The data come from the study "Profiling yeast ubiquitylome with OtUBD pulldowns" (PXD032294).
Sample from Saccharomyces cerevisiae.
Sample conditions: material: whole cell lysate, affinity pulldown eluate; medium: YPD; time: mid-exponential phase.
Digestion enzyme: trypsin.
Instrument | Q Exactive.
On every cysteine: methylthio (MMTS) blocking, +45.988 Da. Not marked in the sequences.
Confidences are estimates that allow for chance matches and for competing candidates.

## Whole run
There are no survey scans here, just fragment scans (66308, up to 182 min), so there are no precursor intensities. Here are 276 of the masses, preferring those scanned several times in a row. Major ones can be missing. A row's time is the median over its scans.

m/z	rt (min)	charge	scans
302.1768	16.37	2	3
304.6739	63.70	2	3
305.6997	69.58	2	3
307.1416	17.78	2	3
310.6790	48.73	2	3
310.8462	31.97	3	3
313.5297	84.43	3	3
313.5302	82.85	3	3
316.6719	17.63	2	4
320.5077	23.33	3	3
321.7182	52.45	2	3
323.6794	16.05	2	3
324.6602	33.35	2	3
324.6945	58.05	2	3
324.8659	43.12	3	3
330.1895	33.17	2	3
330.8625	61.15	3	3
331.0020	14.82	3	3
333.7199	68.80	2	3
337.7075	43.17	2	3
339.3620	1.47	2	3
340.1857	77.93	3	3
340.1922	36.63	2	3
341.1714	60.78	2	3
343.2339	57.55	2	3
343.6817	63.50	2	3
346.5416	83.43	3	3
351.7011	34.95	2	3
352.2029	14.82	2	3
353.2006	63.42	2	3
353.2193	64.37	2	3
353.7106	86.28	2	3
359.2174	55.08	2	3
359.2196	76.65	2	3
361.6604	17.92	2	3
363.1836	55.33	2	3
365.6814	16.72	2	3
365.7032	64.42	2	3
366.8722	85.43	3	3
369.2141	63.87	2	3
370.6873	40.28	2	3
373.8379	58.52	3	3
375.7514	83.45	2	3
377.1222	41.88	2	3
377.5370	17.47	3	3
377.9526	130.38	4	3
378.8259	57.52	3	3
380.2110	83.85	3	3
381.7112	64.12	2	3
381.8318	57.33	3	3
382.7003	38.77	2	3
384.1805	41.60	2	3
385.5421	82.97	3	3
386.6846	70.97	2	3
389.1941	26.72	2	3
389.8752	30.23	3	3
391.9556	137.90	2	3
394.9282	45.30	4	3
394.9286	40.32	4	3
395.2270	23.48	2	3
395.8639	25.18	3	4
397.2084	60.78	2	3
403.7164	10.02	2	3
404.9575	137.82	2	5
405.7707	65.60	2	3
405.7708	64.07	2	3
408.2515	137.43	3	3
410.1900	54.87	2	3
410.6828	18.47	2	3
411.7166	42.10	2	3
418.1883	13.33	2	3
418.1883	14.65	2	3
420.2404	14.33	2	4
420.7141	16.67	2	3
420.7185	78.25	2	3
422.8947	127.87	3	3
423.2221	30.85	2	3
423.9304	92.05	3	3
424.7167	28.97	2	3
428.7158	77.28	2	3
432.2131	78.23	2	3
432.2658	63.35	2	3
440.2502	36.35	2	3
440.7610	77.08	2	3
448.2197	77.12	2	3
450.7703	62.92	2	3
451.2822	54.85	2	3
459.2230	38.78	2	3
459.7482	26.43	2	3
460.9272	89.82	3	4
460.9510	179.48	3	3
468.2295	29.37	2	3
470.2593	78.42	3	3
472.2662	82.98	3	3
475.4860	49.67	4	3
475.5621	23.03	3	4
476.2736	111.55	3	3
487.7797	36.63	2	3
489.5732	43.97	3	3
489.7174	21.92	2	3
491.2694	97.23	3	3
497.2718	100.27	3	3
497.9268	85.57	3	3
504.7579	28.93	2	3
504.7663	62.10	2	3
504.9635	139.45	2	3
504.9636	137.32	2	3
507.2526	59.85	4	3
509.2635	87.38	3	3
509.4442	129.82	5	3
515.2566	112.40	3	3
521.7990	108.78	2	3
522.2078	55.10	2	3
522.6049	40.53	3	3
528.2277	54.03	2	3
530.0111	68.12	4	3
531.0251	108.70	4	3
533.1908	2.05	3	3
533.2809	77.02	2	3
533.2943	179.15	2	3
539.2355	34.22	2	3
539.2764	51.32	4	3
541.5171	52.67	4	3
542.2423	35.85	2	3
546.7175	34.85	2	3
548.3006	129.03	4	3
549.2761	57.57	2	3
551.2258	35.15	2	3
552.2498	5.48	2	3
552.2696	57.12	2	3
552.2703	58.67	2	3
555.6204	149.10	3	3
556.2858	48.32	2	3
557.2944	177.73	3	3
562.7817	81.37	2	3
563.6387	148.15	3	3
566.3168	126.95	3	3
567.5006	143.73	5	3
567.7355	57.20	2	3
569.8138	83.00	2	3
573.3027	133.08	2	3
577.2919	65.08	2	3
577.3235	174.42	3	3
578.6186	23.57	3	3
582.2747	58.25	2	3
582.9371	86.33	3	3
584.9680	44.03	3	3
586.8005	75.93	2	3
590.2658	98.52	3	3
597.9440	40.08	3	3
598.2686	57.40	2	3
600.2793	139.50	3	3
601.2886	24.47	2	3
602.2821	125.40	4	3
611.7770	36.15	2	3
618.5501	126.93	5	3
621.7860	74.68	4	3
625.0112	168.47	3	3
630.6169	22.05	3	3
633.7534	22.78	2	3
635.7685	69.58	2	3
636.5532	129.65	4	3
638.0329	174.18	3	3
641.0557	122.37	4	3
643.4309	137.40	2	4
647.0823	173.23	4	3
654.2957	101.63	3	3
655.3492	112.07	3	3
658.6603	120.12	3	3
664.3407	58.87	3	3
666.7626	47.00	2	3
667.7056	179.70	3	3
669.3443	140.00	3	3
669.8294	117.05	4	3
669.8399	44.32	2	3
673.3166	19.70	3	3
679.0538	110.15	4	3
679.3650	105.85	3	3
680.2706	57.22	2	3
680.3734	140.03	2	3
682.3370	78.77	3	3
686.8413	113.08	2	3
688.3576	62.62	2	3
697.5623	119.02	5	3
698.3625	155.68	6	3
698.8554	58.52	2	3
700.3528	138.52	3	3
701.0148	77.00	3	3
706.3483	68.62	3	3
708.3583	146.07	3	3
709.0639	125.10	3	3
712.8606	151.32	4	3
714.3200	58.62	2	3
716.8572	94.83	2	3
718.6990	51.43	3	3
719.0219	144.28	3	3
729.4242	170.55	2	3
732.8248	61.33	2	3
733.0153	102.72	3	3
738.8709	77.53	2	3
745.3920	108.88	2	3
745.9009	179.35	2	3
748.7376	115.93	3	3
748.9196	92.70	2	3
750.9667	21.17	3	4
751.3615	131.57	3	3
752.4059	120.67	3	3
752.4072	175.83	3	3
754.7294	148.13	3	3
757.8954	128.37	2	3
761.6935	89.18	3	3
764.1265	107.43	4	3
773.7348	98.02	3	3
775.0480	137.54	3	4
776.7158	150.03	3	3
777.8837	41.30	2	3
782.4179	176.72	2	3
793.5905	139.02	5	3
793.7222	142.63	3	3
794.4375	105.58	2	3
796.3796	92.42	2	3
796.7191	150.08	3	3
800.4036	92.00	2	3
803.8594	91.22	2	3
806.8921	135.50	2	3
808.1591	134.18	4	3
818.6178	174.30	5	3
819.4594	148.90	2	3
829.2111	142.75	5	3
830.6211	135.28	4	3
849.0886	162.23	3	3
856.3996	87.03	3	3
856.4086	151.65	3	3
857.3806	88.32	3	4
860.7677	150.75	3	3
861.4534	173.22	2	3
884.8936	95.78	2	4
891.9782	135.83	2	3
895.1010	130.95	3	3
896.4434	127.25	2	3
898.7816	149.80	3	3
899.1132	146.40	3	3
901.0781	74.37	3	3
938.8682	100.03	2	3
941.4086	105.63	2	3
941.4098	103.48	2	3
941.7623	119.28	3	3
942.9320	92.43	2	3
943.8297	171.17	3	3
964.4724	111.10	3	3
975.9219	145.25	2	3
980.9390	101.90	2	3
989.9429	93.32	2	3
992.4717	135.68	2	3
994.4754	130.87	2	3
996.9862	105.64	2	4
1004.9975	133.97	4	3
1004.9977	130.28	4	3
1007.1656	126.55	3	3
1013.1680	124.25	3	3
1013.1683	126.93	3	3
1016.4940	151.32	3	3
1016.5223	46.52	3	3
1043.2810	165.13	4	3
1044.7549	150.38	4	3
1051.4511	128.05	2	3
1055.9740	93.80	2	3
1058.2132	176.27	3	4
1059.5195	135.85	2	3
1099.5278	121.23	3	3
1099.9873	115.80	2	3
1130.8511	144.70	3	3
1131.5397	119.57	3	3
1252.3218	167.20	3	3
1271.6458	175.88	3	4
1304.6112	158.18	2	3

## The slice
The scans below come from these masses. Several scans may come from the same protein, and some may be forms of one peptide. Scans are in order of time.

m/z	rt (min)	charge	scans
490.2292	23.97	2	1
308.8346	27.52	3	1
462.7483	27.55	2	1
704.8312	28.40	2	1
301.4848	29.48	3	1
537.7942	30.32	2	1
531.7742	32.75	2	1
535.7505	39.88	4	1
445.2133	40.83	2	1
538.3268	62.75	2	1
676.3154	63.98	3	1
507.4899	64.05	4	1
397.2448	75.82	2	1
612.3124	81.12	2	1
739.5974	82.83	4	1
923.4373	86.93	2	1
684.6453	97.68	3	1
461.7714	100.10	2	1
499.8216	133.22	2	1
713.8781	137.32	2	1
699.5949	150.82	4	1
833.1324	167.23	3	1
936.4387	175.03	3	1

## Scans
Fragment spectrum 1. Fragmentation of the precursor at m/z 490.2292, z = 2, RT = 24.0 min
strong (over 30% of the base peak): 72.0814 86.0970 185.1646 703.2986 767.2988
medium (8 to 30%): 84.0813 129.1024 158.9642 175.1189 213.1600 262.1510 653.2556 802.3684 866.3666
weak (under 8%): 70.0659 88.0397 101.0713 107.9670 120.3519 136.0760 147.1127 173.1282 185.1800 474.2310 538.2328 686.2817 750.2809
Peak annotations:
imm V: 72.0814
imm L/I: 86.0970
imm D: 88.0397
y1: 175.1189
a2: 185.1646
b2: 213.1600
y2: 262.1510
y4-CH4SO: 474.2310
y4: 538.2328
y5: 653.2556
y6-CH4SO: 703.2986
y6: 767.2988
y7-CH4SO: 802.3684
y7: 866.3666
Ranking:
1. IVNDM(ox)ESR (99%)
Source protein: CTP synthase 2 (URA8, P38627)

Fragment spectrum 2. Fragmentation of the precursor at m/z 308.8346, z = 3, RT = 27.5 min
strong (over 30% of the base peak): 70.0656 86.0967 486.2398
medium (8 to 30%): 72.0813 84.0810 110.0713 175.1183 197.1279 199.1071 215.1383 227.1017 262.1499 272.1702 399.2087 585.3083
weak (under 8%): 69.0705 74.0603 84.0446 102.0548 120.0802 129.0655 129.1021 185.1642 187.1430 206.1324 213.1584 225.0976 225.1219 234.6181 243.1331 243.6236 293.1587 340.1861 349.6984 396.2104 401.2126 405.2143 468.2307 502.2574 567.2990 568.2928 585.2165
Peak annotations:
imm P: 70.0656
imm L/I: 86.0967
imm H: 110.0713
y1: 175.1183
int. SH: 225.0976
y4-H2O^2: 234.6181
y4^2: 243.6236
y2: 262.1499
y3: 399.2087
y4-H2O: 468.2307
y4: 486.2398
Ranking:
1. LIDPSHSR (90%)
Source protein: Protein SIP5 (SIP5, P40210)

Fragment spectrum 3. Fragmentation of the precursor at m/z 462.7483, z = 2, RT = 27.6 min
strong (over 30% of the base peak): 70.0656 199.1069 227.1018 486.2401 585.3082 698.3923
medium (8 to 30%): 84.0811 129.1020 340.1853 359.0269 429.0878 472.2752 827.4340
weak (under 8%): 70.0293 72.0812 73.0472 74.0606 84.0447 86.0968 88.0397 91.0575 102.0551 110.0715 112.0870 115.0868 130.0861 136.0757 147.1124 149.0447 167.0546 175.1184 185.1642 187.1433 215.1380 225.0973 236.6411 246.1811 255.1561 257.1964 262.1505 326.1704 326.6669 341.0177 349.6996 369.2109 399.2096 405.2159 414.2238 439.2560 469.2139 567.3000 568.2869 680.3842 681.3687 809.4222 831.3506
Same neutral mass as scan 2, at another charge and at about the same time. The peaks in common include that scan's y1, y2, y3 and y4.
Peak annotations:
imm P: 70.0656
imm L/I: 86.0968
imm D: 88.0397
imm H: 110.0715
imm R-NH3: 112.0870
y1: 175.1184
y2: 262.1505
int. IDP: 326.1704
y3: 399.2096
b4: 439.2560
y4-NH3: 469.2139
y4: 486.2401
Ranking:
1. LIDPSHSR (90%)
Source protein: Protein SIP5 (SIP5, P40210)

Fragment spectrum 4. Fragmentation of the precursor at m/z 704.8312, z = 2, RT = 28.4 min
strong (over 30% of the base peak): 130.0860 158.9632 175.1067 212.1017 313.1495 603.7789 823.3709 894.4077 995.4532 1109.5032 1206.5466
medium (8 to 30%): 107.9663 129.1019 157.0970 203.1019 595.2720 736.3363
Peak annotations:
y1-H2O: 129.1019
y1-NH3: 130.0860
a2: 175.1067
b2: 203.1019
int. PN: 212.1017
int. TPN: 313.1495
y13^2: 603.7789
y8: 736.3363
y9: 823.3709
y10: 894.4077
y11: 995.4532
y12: 1109.5032
y13: 1206.5466
Ranking:
1. TTPNTASSEASAGSK (90%)
Source protein: Nucleoporin NUP53 (NUP53, Q03790)

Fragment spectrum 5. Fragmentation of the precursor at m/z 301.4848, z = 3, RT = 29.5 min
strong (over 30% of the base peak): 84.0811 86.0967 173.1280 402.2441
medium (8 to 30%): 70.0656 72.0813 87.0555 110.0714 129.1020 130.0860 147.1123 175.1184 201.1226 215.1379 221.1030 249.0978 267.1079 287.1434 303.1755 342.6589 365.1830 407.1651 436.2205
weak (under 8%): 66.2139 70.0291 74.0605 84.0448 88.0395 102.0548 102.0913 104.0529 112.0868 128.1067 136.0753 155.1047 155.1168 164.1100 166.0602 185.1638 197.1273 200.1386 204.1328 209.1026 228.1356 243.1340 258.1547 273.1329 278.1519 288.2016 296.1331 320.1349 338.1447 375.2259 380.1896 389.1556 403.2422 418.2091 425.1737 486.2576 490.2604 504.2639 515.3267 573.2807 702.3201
Peak annotations:
y1^2: 74.0605
imm E-H2O: 84.0448
imm K-NH3: 84.0811
imm L/I: 86.0967
imm E: 102.0548
imm M: 104.0529
imm H: 110.0714
y1-H2O: 129.1020
y1-NH3: 130.0860
y1: 147.1123
a2: 173.1280
b2: 201.1226
int. HA: 209.1026
int. LE-CO: 215.1379
int. LE: 243.1340
int. EH-H2O: 249.0978
int. EH: 267.1079
y2: 278.1519
y5^2: 287.1434
int. HAS: 296.1331
int. EHA-H2O: 320.1349
int. EHA: 338.1447
y6-H2O^2: 342.6589
y3: 365.1830
int. LEH: 380.1896
y4-H2O: 418.2091
int. EHAS: 425.1737
y4: 436.2205
y5: 573.2807
y6: 702.3201
Ranking:
1. SLEHASMK (99%)
Source protein: CTP synthase 2 (URA8, P38627)

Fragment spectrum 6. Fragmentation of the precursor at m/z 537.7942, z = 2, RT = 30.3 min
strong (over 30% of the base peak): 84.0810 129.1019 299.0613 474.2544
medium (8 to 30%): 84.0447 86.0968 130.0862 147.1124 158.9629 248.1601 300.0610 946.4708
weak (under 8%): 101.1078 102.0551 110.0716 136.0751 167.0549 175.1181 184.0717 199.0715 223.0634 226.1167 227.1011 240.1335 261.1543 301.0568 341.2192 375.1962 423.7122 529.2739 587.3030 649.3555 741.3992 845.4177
Peak annotations:
imm E-H2O: 84.0447
imm K-NH3: 84.0810
imm L/I: 86.0968
a1: 101.1078
imm E: 102.0551
y1-H2O: 129.1019
y1-NH3: 130.0862
y1: 147.1124
y2: 261.1543
int. IIN: 341.2192
y3: 375.1962
p-NH3^2: 529.2739
b5: 587.3030
y8: 946.4708
Ranking:
1. KSEEIINNK (99%)
Source protein: Nucleoporin NUP53 (NUP53, Q03790)

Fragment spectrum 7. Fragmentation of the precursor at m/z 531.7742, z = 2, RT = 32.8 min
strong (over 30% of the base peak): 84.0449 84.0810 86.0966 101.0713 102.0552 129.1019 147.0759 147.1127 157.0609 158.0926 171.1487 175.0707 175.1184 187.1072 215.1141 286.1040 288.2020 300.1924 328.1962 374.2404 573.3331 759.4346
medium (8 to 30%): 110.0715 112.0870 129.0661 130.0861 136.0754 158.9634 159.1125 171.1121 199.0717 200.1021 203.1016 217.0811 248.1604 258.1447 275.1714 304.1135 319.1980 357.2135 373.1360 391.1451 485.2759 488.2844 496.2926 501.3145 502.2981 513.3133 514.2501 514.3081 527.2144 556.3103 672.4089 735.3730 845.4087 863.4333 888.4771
Peak annotations:
imm E-H2O: 84.0449
imm K-NH3: 84.0810
imm Q: 101.0713
imm E: 102.0552
y1-H2O: 129.1019
y1-NH3: 130.0861
a2: 147.0759
y1: 147.1127
b2-H2O: 157.0609
int. SV-CO: 159.1125
int. VA: 171.1121
b2: 175.0707
int. SV: 187.1072
int. SE-H2O: 199.0717
int. AQ: 200.1021
int. SE: 217.0811
y2-NH3: 258.1447
y2: 275.1714
b3-H2O: 286.1040
b3: 304.1135
y3-NH3: 357.2135
b4-H2O: 373.1360
y3: 374.2404
b4: 391.1451
y4-NH3: 485.2759
y4: 502.2981
y5-NH3: 556.3103
y5: 573.3331
y6: 672.4089
y7: 759.4346
y8: 888.4771
Ranking:
1. SSESVAQVQK (99%)
Source protein: Mitochondrial MYO2 receptor-related protein 1 (MMR1, Q06324)

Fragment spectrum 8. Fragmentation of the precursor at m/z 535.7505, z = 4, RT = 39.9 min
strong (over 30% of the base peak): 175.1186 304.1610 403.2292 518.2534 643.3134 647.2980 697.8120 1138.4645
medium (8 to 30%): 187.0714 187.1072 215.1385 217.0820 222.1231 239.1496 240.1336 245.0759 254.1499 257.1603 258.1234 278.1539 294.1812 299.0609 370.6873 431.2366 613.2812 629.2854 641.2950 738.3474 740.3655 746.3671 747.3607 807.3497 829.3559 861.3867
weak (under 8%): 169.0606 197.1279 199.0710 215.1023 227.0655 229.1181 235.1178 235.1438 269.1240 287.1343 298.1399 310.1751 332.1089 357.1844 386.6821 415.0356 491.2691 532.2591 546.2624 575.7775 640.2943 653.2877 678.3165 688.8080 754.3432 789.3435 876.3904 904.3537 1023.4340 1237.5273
Peak annotations:
y1: 175.1186
int. DV-CO: 187.1072
int. ES-H2O: 199.0710
int. DV: 215.1023
int. ES: 217.0820
int. ED-H2O: 227.0655
int. VE: 229.1181
int. PH: 235.1178
b2-H2O: 239.1496
b2-NH3: 240.1336
int. ED: 245.0759
b2: 257.1603
y2-NH3: 287.1343
y2: 304.1610
int. DES: 332.1089
y3: 403.2292
b4: 491.2691
y4: 518.2534
b9^2: 532.2591
b10^2: 575.7775
y5-H2O: 629.2854
b11^2: 640.2943
y5: 647.2980
int. PHKAED: 678.3165
b12-H2O^2: 688.8080
b12^2: 697.8120
b13-H2O^2: 738.3474
y6: 746.3671
y7: 861.3867
Ranking:
1. KQPHKAEDESEDVEDVER (99%)
Source protein: Ubiquitin-conjugating enzyme E2-34 kDa (CDC34, P14682)

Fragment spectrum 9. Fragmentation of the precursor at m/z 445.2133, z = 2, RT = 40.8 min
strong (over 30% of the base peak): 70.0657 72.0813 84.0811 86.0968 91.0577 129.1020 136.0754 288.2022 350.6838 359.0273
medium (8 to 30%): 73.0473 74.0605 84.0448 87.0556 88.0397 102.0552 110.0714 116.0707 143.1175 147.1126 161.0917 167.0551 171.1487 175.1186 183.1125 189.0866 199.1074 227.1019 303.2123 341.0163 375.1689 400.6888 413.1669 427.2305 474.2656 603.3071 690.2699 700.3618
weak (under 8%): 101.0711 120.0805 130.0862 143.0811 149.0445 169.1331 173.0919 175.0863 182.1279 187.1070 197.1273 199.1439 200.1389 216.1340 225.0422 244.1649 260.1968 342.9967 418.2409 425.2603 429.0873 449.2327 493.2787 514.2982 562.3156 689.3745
Peak annotations: no ion series assigned
Ranking: unassigned

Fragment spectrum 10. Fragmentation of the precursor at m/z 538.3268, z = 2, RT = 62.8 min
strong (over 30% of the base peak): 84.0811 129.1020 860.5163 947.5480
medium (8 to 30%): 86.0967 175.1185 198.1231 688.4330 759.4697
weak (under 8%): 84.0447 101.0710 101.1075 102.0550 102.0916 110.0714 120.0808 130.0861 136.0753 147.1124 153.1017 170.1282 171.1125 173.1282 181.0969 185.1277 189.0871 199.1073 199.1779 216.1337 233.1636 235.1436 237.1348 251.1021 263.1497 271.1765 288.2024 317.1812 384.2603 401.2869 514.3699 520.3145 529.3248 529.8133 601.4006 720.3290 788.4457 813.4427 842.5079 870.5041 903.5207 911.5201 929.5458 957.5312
Peak annotations:
imm K-NH3: 84.0811
imm L/I: 86.0967
a1: 101.1075
y1: 175.1185
int. ST: 189.0871
b2-H2O: 198.1231
b2-NH3: 199.1073
b2: 216.1337
y2-NH3: 271.1765
y2: 288.2024
b3: 317.1812
y3-NH3: 384.2603
y3: 401.2869
y4: 514.3699
p-H2O^2: 529.3248
p-NH3^2: 529.8133
y5: 601.4006
y6: 688.4330
y7: 759.4697
b8: 788.4457
y8-H2O: 842.5079
y8: 860.5163
y9-H2O: 929.5458
y9: 947.5480
Ranking:
1. KSTASSLLLR (99%)
Source protein: Ubiquitin-conjugating enzyme E2-34 kDa (CDC34, P14682)

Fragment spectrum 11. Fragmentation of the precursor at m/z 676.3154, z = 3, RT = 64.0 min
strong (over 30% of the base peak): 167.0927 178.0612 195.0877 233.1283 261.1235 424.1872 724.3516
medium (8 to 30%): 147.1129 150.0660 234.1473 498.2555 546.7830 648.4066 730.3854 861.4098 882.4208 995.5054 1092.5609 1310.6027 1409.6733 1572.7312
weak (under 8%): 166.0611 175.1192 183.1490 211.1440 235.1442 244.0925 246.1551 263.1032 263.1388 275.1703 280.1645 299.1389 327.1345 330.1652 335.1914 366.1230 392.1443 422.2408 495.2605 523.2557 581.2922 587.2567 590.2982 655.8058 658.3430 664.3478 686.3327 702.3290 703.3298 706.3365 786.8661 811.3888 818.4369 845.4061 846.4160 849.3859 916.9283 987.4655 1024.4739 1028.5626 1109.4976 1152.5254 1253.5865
Peak annotations:
y1: 147.1129
a2: 167.0927
b2: 195.0877
int. PY-CO: 233.1283
y2: 234.1473
int. YV-CO: 235.1442
int. PY: 261.1235
int. YV: 263.1388
int. YY-CO: 299.1389
int. YY: 327.1345
y3: 335.1914
int. PYY: 424.1872
y4: 498.2555
int. PYYV: 523.2557
y11^2: 655.8058
y6-H2O: 706.3365
y6: 724.3516
y13^2: 786.8661
y7: 861.4098
y15^2: 916.9283
y8: 1024.4739
y9: 1152.5254
y10: 1253.5865
y11: 1310.6027
y12: 1409.6733
y13: 1572.7312
Ranking:
1. GHPYYVGTQYHPEYTSK (99%)
Source protein: CTP synthase 2 (URA8, P38627)

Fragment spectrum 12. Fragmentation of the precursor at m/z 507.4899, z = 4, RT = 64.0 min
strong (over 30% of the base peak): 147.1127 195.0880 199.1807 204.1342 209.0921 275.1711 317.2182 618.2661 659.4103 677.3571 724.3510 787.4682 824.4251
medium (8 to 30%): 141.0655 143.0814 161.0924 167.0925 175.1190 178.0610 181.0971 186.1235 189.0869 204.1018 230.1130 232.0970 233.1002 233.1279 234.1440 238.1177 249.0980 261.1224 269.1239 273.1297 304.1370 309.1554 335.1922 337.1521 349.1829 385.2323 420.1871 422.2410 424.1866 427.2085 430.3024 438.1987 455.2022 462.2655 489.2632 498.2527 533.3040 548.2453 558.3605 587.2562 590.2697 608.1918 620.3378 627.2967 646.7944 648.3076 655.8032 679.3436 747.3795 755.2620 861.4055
The same neutral mass as scan 11, at another charge and at about the same time. Recurring here: that scan's b2, y1, y2, y3, y4, y6, y7 and y11^2.
Peak annotations:
y1: 147.1127
a2: 167.0925
b2: 195.0880
y2: 234.1440
y3: 335.1922
int. PYY: 424.1866
a4: 427.2085
b4: 455.2022
y4: 498.2527
a5: 590.2697
b5: 618.2661
y5: 627.2967
y11-H2O^2: 646.7944
y11^2: 655.8032
y6: 724.3510
y7: 861.4055
Ranking:
1. GHPYYVGTQYHPEYTSK (99%)
Source protein: CTP synthase 2 (URA8, P38627)
Likely co-fragmented peptide: STFGSALSSR, 2+, precursor 506.76. Ions: y1 175.1190, b2 189.0869, y3 349.1829, y4 462.2655, y5 533.3040, y6 620.3378, y7 677.3571, y8 824.4251

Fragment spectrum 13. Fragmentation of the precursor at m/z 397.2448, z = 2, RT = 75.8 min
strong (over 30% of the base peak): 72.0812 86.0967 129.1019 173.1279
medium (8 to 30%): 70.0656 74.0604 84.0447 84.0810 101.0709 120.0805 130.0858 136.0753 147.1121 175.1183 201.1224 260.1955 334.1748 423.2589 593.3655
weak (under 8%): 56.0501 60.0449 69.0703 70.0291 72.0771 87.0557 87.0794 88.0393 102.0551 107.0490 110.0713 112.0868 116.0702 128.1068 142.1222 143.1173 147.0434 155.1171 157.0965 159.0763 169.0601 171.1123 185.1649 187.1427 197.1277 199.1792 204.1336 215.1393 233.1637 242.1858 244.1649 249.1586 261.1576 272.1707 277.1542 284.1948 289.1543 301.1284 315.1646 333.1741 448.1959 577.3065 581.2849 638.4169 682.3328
Peak annotations:
imm V: 72.0812
a1: 74.0604
imm K-NH3: 84.0810
imm L/I: 86.0967
y1-H2O: 129.1019
y1-NH3: 130.0858
imm Y: 136.0753
int. GI-CO: 143.1173
y1: 147.1121
int. VG: 157.0965
int. GI: 171.1123
a2: 173.1279
b2: 201.1224
y2-H2O: 242.1858
int. IY-CO: 249.1586
y2: 260.1955
int. IY: 277.1542
int. GIY: 334.1748
y3: 423.2589
y5: 593.3655
Ranking:
1. TVGIYLK (95%)
Source protein: GTPase-GDP dissociation stimulator BEM4 (BEM4, P39011)

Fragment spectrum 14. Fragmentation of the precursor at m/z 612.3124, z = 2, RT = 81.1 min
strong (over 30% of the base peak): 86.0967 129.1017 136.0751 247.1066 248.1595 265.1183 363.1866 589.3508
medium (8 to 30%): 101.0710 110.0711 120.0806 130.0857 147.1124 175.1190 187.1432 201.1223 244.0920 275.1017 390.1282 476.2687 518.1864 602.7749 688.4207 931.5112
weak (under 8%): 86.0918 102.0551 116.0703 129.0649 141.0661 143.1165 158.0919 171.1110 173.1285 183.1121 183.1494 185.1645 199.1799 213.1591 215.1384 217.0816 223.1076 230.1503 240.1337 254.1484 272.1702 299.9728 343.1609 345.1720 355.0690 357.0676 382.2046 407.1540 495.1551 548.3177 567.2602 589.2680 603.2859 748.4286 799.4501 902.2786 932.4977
Peak annotations:
imm L/I: 86.0967
imm Q: 101.0710
a1: 102.0551
y1-H2O: 129.1017
y1-NH3: 130.0857
imm Y: 136.0751
y1: 147.1124
int. VL-CO: 185.1645
int. VL: 213.1591
int. DT: 217.0816
y2-H2O: 230.1503
int. DQ: 244.0920
y2: 248.1595
a2: 265.1183
b2-H2O: 275.1017
int. DQV: 343.1609
y3-H2O: 345.1720
y3: 363.1866
b3-H2O: 390.1282
int. YDQ: 407.1540
y4: 476.2687
b4-H2O: 518.1864
y5: 589.3508
y6: 688.4207
y7-NH3: 799.4501
y8: 931.5112
Ranking:
1. EYDQVLIDTK (99%)
Source protein: Nuclear migration protein NUM1 (NUM1, Q00402)

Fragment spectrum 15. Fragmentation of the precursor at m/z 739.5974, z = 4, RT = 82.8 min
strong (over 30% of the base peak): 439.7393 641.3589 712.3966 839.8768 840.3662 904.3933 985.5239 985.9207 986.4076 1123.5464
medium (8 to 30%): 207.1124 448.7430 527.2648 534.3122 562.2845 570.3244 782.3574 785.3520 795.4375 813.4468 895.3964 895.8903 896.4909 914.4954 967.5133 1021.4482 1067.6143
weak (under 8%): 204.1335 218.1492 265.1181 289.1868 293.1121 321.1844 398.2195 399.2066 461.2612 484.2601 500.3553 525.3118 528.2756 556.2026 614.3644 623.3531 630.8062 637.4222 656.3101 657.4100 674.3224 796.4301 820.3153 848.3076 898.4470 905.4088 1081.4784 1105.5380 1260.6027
Peak annotations:
int. YE-CO: 265.1181
int. YE: 293.1121
b7^2: 321.1844
b9-H2O^2: 398.2195
y3: 399.2066
b10-H2O^2: 448.7430
b11-H2O^2: 484.2601
y4: 527.2648
y9^2: 562.2845
b6: 570.3244
b7-H2O: 623.3531
y10^2: 630.8062
b7: 641.3589
y5: 656.3101
y11^2: 674.3224
b8: 712.3966
y13^2: 782.3574
y6: 785.3520
b9-H2O: 795.4375
b9-NH3: 796.4301
b9: 813.4468
y14^2: 839.8768
y15-H2O^2: 895.3964
y15-NH3^2: 895.8903
b10-H2O: 896.4909
y7: 898.4470
y15^2: 904.3933
b10: 914.4954
b11-H2O: 967.5133
b11: 985.5239
y16^2: 985.9207
y17^2: 1021.4482
y9-H2O: 1105.5380
y9: 1123.5464
y10: 1260.6027
Ranking:
1. KGLAEAAATTAYEDSESHPQIEEQSHR (99%)
Source protein: Nuclear migration protein NUM1 (NUM1, Q00402)

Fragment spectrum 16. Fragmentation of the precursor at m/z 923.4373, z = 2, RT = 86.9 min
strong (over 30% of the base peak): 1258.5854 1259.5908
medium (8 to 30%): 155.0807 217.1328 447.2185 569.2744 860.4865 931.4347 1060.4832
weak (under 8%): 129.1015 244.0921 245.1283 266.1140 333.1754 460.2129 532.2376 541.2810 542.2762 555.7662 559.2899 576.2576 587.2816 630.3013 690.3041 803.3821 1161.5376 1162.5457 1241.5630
Peak annotations: no ion series assigned
Ranking: no confident match

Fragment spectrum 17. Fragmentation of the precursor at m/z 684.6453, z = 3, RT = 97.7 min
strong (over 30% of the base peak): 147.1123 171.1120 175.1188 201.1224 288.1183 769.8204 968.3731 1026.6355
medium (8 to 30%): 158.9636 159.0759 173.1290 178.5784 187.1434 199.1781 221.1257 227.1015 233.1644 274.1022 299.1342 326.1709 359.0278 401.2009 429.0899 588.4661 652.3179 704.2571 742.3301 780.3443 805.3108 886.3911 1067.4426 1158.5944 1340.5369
Peak annotations: no ion series assigned
Ranking: unidentified

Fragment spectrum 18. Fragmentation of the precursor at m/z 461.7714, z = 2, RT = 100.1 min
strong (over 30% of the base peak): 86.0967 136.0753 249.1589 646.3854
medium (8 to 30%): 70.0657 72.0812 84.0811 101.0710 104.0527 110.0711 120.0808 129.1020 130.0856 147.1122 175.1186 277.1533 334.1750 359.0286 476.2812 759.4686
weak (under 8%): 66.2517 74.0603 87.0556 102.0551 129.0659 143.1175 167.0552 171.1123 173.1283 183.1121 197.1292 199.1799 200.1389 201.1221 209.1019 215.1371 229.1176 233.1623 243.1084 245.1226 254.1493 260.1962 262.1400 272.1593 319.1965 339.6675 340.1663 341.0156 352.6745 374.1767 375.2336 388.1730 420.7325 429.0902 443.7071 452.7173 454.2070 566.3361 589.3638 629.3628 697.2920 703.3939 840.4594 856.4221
Peak annotations:
imm T: 74.0603
imm L/I: 86.0967
imm Y: 136.0753
int. LG-CO: 143.1175
int. LG: 171.1123
int. LS-CO: 173.1283
y1: 175.1186
int. LS-H2O: 183.1121
int. IT-H2O: 197.1292
int. LS: 201.1221
int. IT: 215.1371
y2-NH3: 245.1226
a2: 249.1589
int. GIT-H2O: 254.1493
int. GIT: 272.1593
b2: 277.1533
b3: 334.1750
y3: 375.2336
y4: 476.2812
y5: 589.3638
y6-NH3: 629.3628
y6: 646.3854
y7: 759.4686
Ranking:
1. YLGITLSR (99%)
Source protein: CTP synthase 2 (URA8, P38627)

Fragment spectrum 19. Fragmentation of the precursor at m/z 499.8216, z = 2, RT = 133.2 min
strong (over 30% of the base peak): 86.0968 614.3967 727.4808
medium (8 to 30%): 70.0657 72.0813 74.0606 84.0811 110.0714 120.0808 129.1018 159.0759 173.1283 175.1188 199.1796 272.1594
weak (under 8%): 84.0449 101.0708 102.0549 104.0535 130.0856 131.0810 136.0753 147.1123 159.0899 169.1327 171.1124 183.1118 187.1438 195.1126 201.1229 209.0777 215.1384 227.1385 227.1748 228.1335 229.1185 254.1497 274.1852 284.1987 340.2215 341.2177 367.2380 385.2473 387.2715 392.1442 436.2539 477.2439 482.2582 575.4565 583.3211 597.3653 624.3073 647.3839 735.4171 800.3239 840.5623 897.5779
Peak annotations:
imm V: 72.0813
a1: 74.0606
imm L/I: 86.0968
a2: 131.0810
b2: 159.0759
int. GL: 171.1124
y1: 175.1188
int. LL-CO: 199.1796
int. LL: 227.1748
int. LN: 228.1335
b3-H2O: 254.1497
b3: 272.1594
y2: 274.1852
int. LLN: 341.2177
b4-H2O: 367.2380
b4: 385.2473
y3: 387.2715
y5-NH3: 597.3653
y5: 614.3967
y6: 727.4808
y7: 840.5623
y8: 897.5779
Ranking:
1. TGLLLNLVR (99%)
Source protein: GTPase-GDP dissociation stimulator BEM4 (BEM4, P39011)

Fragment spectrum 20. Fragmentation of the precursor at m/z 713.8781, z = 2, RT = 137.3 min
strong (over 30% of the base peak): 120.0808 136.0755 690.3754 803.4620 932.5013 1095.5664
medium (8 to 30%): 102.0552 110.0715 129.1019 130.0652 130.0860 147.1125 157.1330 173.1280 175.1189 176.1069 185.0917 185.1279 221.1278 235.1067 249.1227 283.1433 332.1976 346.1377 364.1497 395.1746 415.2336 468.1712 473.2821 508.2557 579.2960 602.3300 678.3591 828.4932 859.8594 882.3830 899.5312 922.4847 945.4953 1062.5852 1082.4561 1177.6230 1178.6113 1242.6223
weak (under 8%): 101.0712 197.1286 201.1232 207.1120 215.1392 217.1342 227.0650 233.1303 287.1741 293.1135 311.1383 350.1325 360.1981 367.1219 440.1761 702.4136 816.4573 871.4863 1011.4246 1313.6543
Peak annotations:
imm E: 102.0552
imm F: 120.0808
imm Y: 136.0755
a2: 157.1330
int. IS-CO: 173.1280
y1: 175.1189
b2: 185.1279
int. IS: 201.1232
int. FY-CO: 283.1433
int. YE: 293.1135
int. FY: 311.1383
b3: 332.1976
y6: 690.3754
y7: 803.4620
y8: 932.5013
y9: 1095.5664
y10: 1242.6223
y11: 1313.6543
Ranking:
1. IAFYEISSEVIR (90%)
Source protein: GTPase-GDP dissociation stimulator BEM4 (BEM4, P39011)
Likely co-fragmented peptide: KLIEAFNEIAEDSEQFEK, 3+, precursor 714.02. Ions: y1 147.1125, b6 702.4136, b7 816.4573, y7 882.3830, b8 945.4953, y8 1011.4246, y9 1082.4561

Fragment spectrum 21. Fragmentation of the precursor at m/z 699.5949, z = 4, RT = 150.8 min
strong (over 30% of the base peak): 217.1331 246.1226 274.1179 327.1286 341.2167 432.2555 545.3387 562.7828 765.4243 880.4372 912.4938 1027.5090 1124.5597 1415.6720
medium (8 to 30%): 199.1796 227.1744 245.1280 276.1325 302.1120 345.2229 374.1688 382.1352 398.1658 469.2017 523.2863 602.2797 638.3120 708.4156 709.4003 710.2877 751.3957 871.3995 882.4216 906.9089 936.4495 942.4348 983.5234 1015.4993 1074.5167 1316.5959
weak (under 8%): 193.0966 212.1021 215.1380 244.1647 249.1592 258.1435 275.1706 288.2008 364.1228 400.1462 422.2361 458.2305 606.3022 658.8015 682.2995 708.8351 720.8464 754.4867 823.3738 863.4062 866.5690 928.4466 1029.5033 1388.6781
Peak annotations:
int. LI-CO: 199.1796
int. PN: 212.1021
int. LI: 227.1744
int. LSG: 258.1435
a2: 274.1179
int. AFG: 276.1325
y2: 288.2008
b2: 302.1120
int. PND: 327.1286
y3: 345.2229
int. PNDA: 398.1658
y4: 432.2555
int. PNDAA: 469.2017
y5: 545.3387
b11^2: 658.8015
b6: 710.2877
y7: 765.4243
b7: 823.3738
b15^2: 871.3995
b16^2: 906.9089
y8: 912.4938
b8: 936.4495
b17^2: 942.4348
y9: 983.5234
b11: 1316.5959
b12: 1415.6720
Ranking:
1. DWVDGHLIQDHVPNDAAFGYLSGIR (99%)
Source protein: Chromatin structure-remodeling complex subunit SFH1 (SFH1, Q06168)

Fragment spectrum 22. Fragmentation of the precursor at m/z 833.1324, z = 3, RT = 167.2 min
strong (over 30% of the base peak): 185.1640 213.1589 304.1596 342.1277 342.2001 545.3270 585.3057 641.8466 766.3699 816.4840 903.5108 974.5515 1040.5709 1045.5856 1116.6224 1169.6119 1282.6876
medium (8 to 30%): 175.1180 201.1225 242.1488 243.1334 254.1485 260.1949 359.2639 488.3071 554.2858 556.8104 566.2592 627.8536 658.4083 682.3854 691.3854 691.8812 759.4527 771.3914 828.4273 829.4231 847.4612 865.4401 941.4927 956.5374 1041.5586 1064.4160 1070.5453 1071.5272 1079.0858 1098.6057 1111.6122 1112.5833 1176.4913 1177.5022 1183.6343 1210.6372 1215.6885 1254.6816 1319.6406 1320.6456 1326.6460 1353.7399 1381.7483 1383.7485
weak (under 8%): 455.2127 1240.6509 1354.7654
Peak annotations:
a2: 185.1640
b2: 213.1589
int. VAA: 242.1488
int. LE: 243.1334
y2: 260.1949
b3: 342.2001
y3: 359.2639
y4: 488.3071
y5: 545.3270
b10^2: 585.3057
b11^2: 641.8466
y6: 658.4083
b6: 682.3854
b12^2: 691.3854
y7: 759.4527
int. PSRPFW: 771.3914
y8: 816.4840
y9: 903.5108
y10-H2O: 956.5374
y10: 974.5515
y11: 1045.5856
y12-H2O: 1098.6057
b9: 1112.5833
y12: 1116.6224
b10: 1169.6119
y13: 1215.6885
b11: 1282.6876
b12: 1381.7483
Ranking:
1. VLEPSRPFWGLVAAASGTLGEVIK (99%)
Source protein: CTP synthase 2 (URA8, P38627)

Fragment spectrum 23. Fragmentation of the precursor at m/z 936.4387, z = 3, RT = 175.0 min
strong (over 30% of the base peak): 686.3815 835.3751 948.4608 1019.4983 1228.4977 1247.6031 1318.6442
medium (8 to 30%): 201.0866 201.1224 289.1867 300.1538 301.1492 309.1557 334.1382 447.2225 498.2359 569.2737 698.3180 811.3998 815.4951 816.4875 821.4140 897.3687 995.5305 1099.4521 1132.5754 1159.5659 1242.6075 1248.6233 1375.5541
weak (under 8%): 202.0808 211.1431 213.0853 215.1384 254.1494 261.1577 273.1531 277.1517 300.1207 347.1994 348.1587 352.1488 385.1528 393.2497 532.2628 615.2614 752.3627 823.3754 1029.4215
Peak annotations:
int. AE: 201.0866
b2: 202.0808
int. PL: 211.1431
int. FL: 261.1577
a3: 273.1531
int. LAD: 300.1538
b3: 301.1492
y3: 347.1994
int. FLAD: 447.2225
y6: 686.3815
y7: 835.3751
b9: 897.3687
y8: 948.4608
y9: 1019.4983
b11: 1099.4521
y10: 1132.5754
b12: 1228.4977
y11: 1247.6031
y12: 1318.6442
b13: 1375.5541
Ranking:
1. NSVYM(ox)GSAAMAEFLADIALCPLEATR via the M+1 peak (95%)
Source protein: Mitochondrial phosphate carrier protein (MIR1, P23641)

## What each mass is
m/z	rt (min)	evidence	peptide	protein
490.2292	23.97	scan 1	IVNDM(ox)ESR	URA8
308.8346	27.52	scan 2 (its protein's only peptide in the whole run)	LIDPSHSR	SIP5 (rests on one peptide)
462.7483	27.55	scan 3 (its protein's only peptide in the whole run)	LIDPSHSR	SIP5 (rests on one peptide)
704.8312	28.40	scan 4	TTPNTASSEASAGSK	NUP53
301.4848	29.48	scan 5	SLEHASMK	URA8
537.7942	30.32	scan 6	KSEEIINNK	NUP53
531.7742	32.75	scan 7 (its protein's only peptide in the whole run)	SSESVAQVQK	MMR1 (rests on one peptide)
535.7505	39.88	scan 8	KQPHKAEDESEDVEDVER	CDC34
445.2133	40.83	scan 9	not assigned	-
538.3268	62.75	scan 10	KSTASSLLLR	CDC34
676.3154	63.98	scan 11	GHPYYVGTQYHPEYTSK	URA8
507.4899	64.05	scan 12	GHPYYVGTQYHPEYTSK	URA8
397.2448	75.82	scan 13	TVGIYLK	BEM4
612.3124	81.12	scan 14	EYDQVLIDTK	NUM1
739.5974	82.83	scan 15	KGLAEAAATTAYEDSESHPQIEEQSHR	NUM1
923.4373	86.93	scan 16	not assigned	-
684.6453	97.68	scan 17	not assigned	-
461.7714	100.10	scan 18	YLGITLSR	URA8
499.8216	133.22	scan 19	TGLLLNLVR	BEM4
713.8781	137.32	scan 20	IAFYEISSEVIR	BEM4
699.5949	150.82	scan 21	DWVDGHLIQDHVPNDAAFGYLSGIR	SFH1
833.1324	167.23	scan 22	VLEPSRPFWGLVAAASGTLGEVIK	URA8
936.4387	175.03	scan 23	NSVYM(ox)GSAAMAEFLADIALCPLEATR via the M+1 peak	MIR1

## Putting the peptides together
- Scans 1, 5, 11, 12, 18 and 22: 5 peptides of CTP synthase 2 (URA8, P38627). These scans cover residues 77-84, 325-332, 499-506 and 527-567 of its 578 residues.
- Scans 4 and 6: 2 peptides of Nucleoporin NUP53 (NUP53, Q03790). These scans cover residues 227-241 and 358-366 of its 475 residues.
- Scans 8 and 10: 2 peptides of Ubiquitin-conjugating enzyme E2-34 kDa (CDC34, P14682). These scans cover residues 5-14 and 273-290 of its 295 residues.
- Scans 13, 19 and 20: 3 peptides of GTPase-GDP dissociation stimulator BEM4 (BEM4, P39011). These scans cover residues 55-63, 84-95 and 547-553 of its 633 residues.
- Scans 14 and 15: 2 peptides of Nuclear migration protein NUM1 (NUM1, Q00402). These scans cover residues 551-560 and 2478-2504 of its 2748 residues.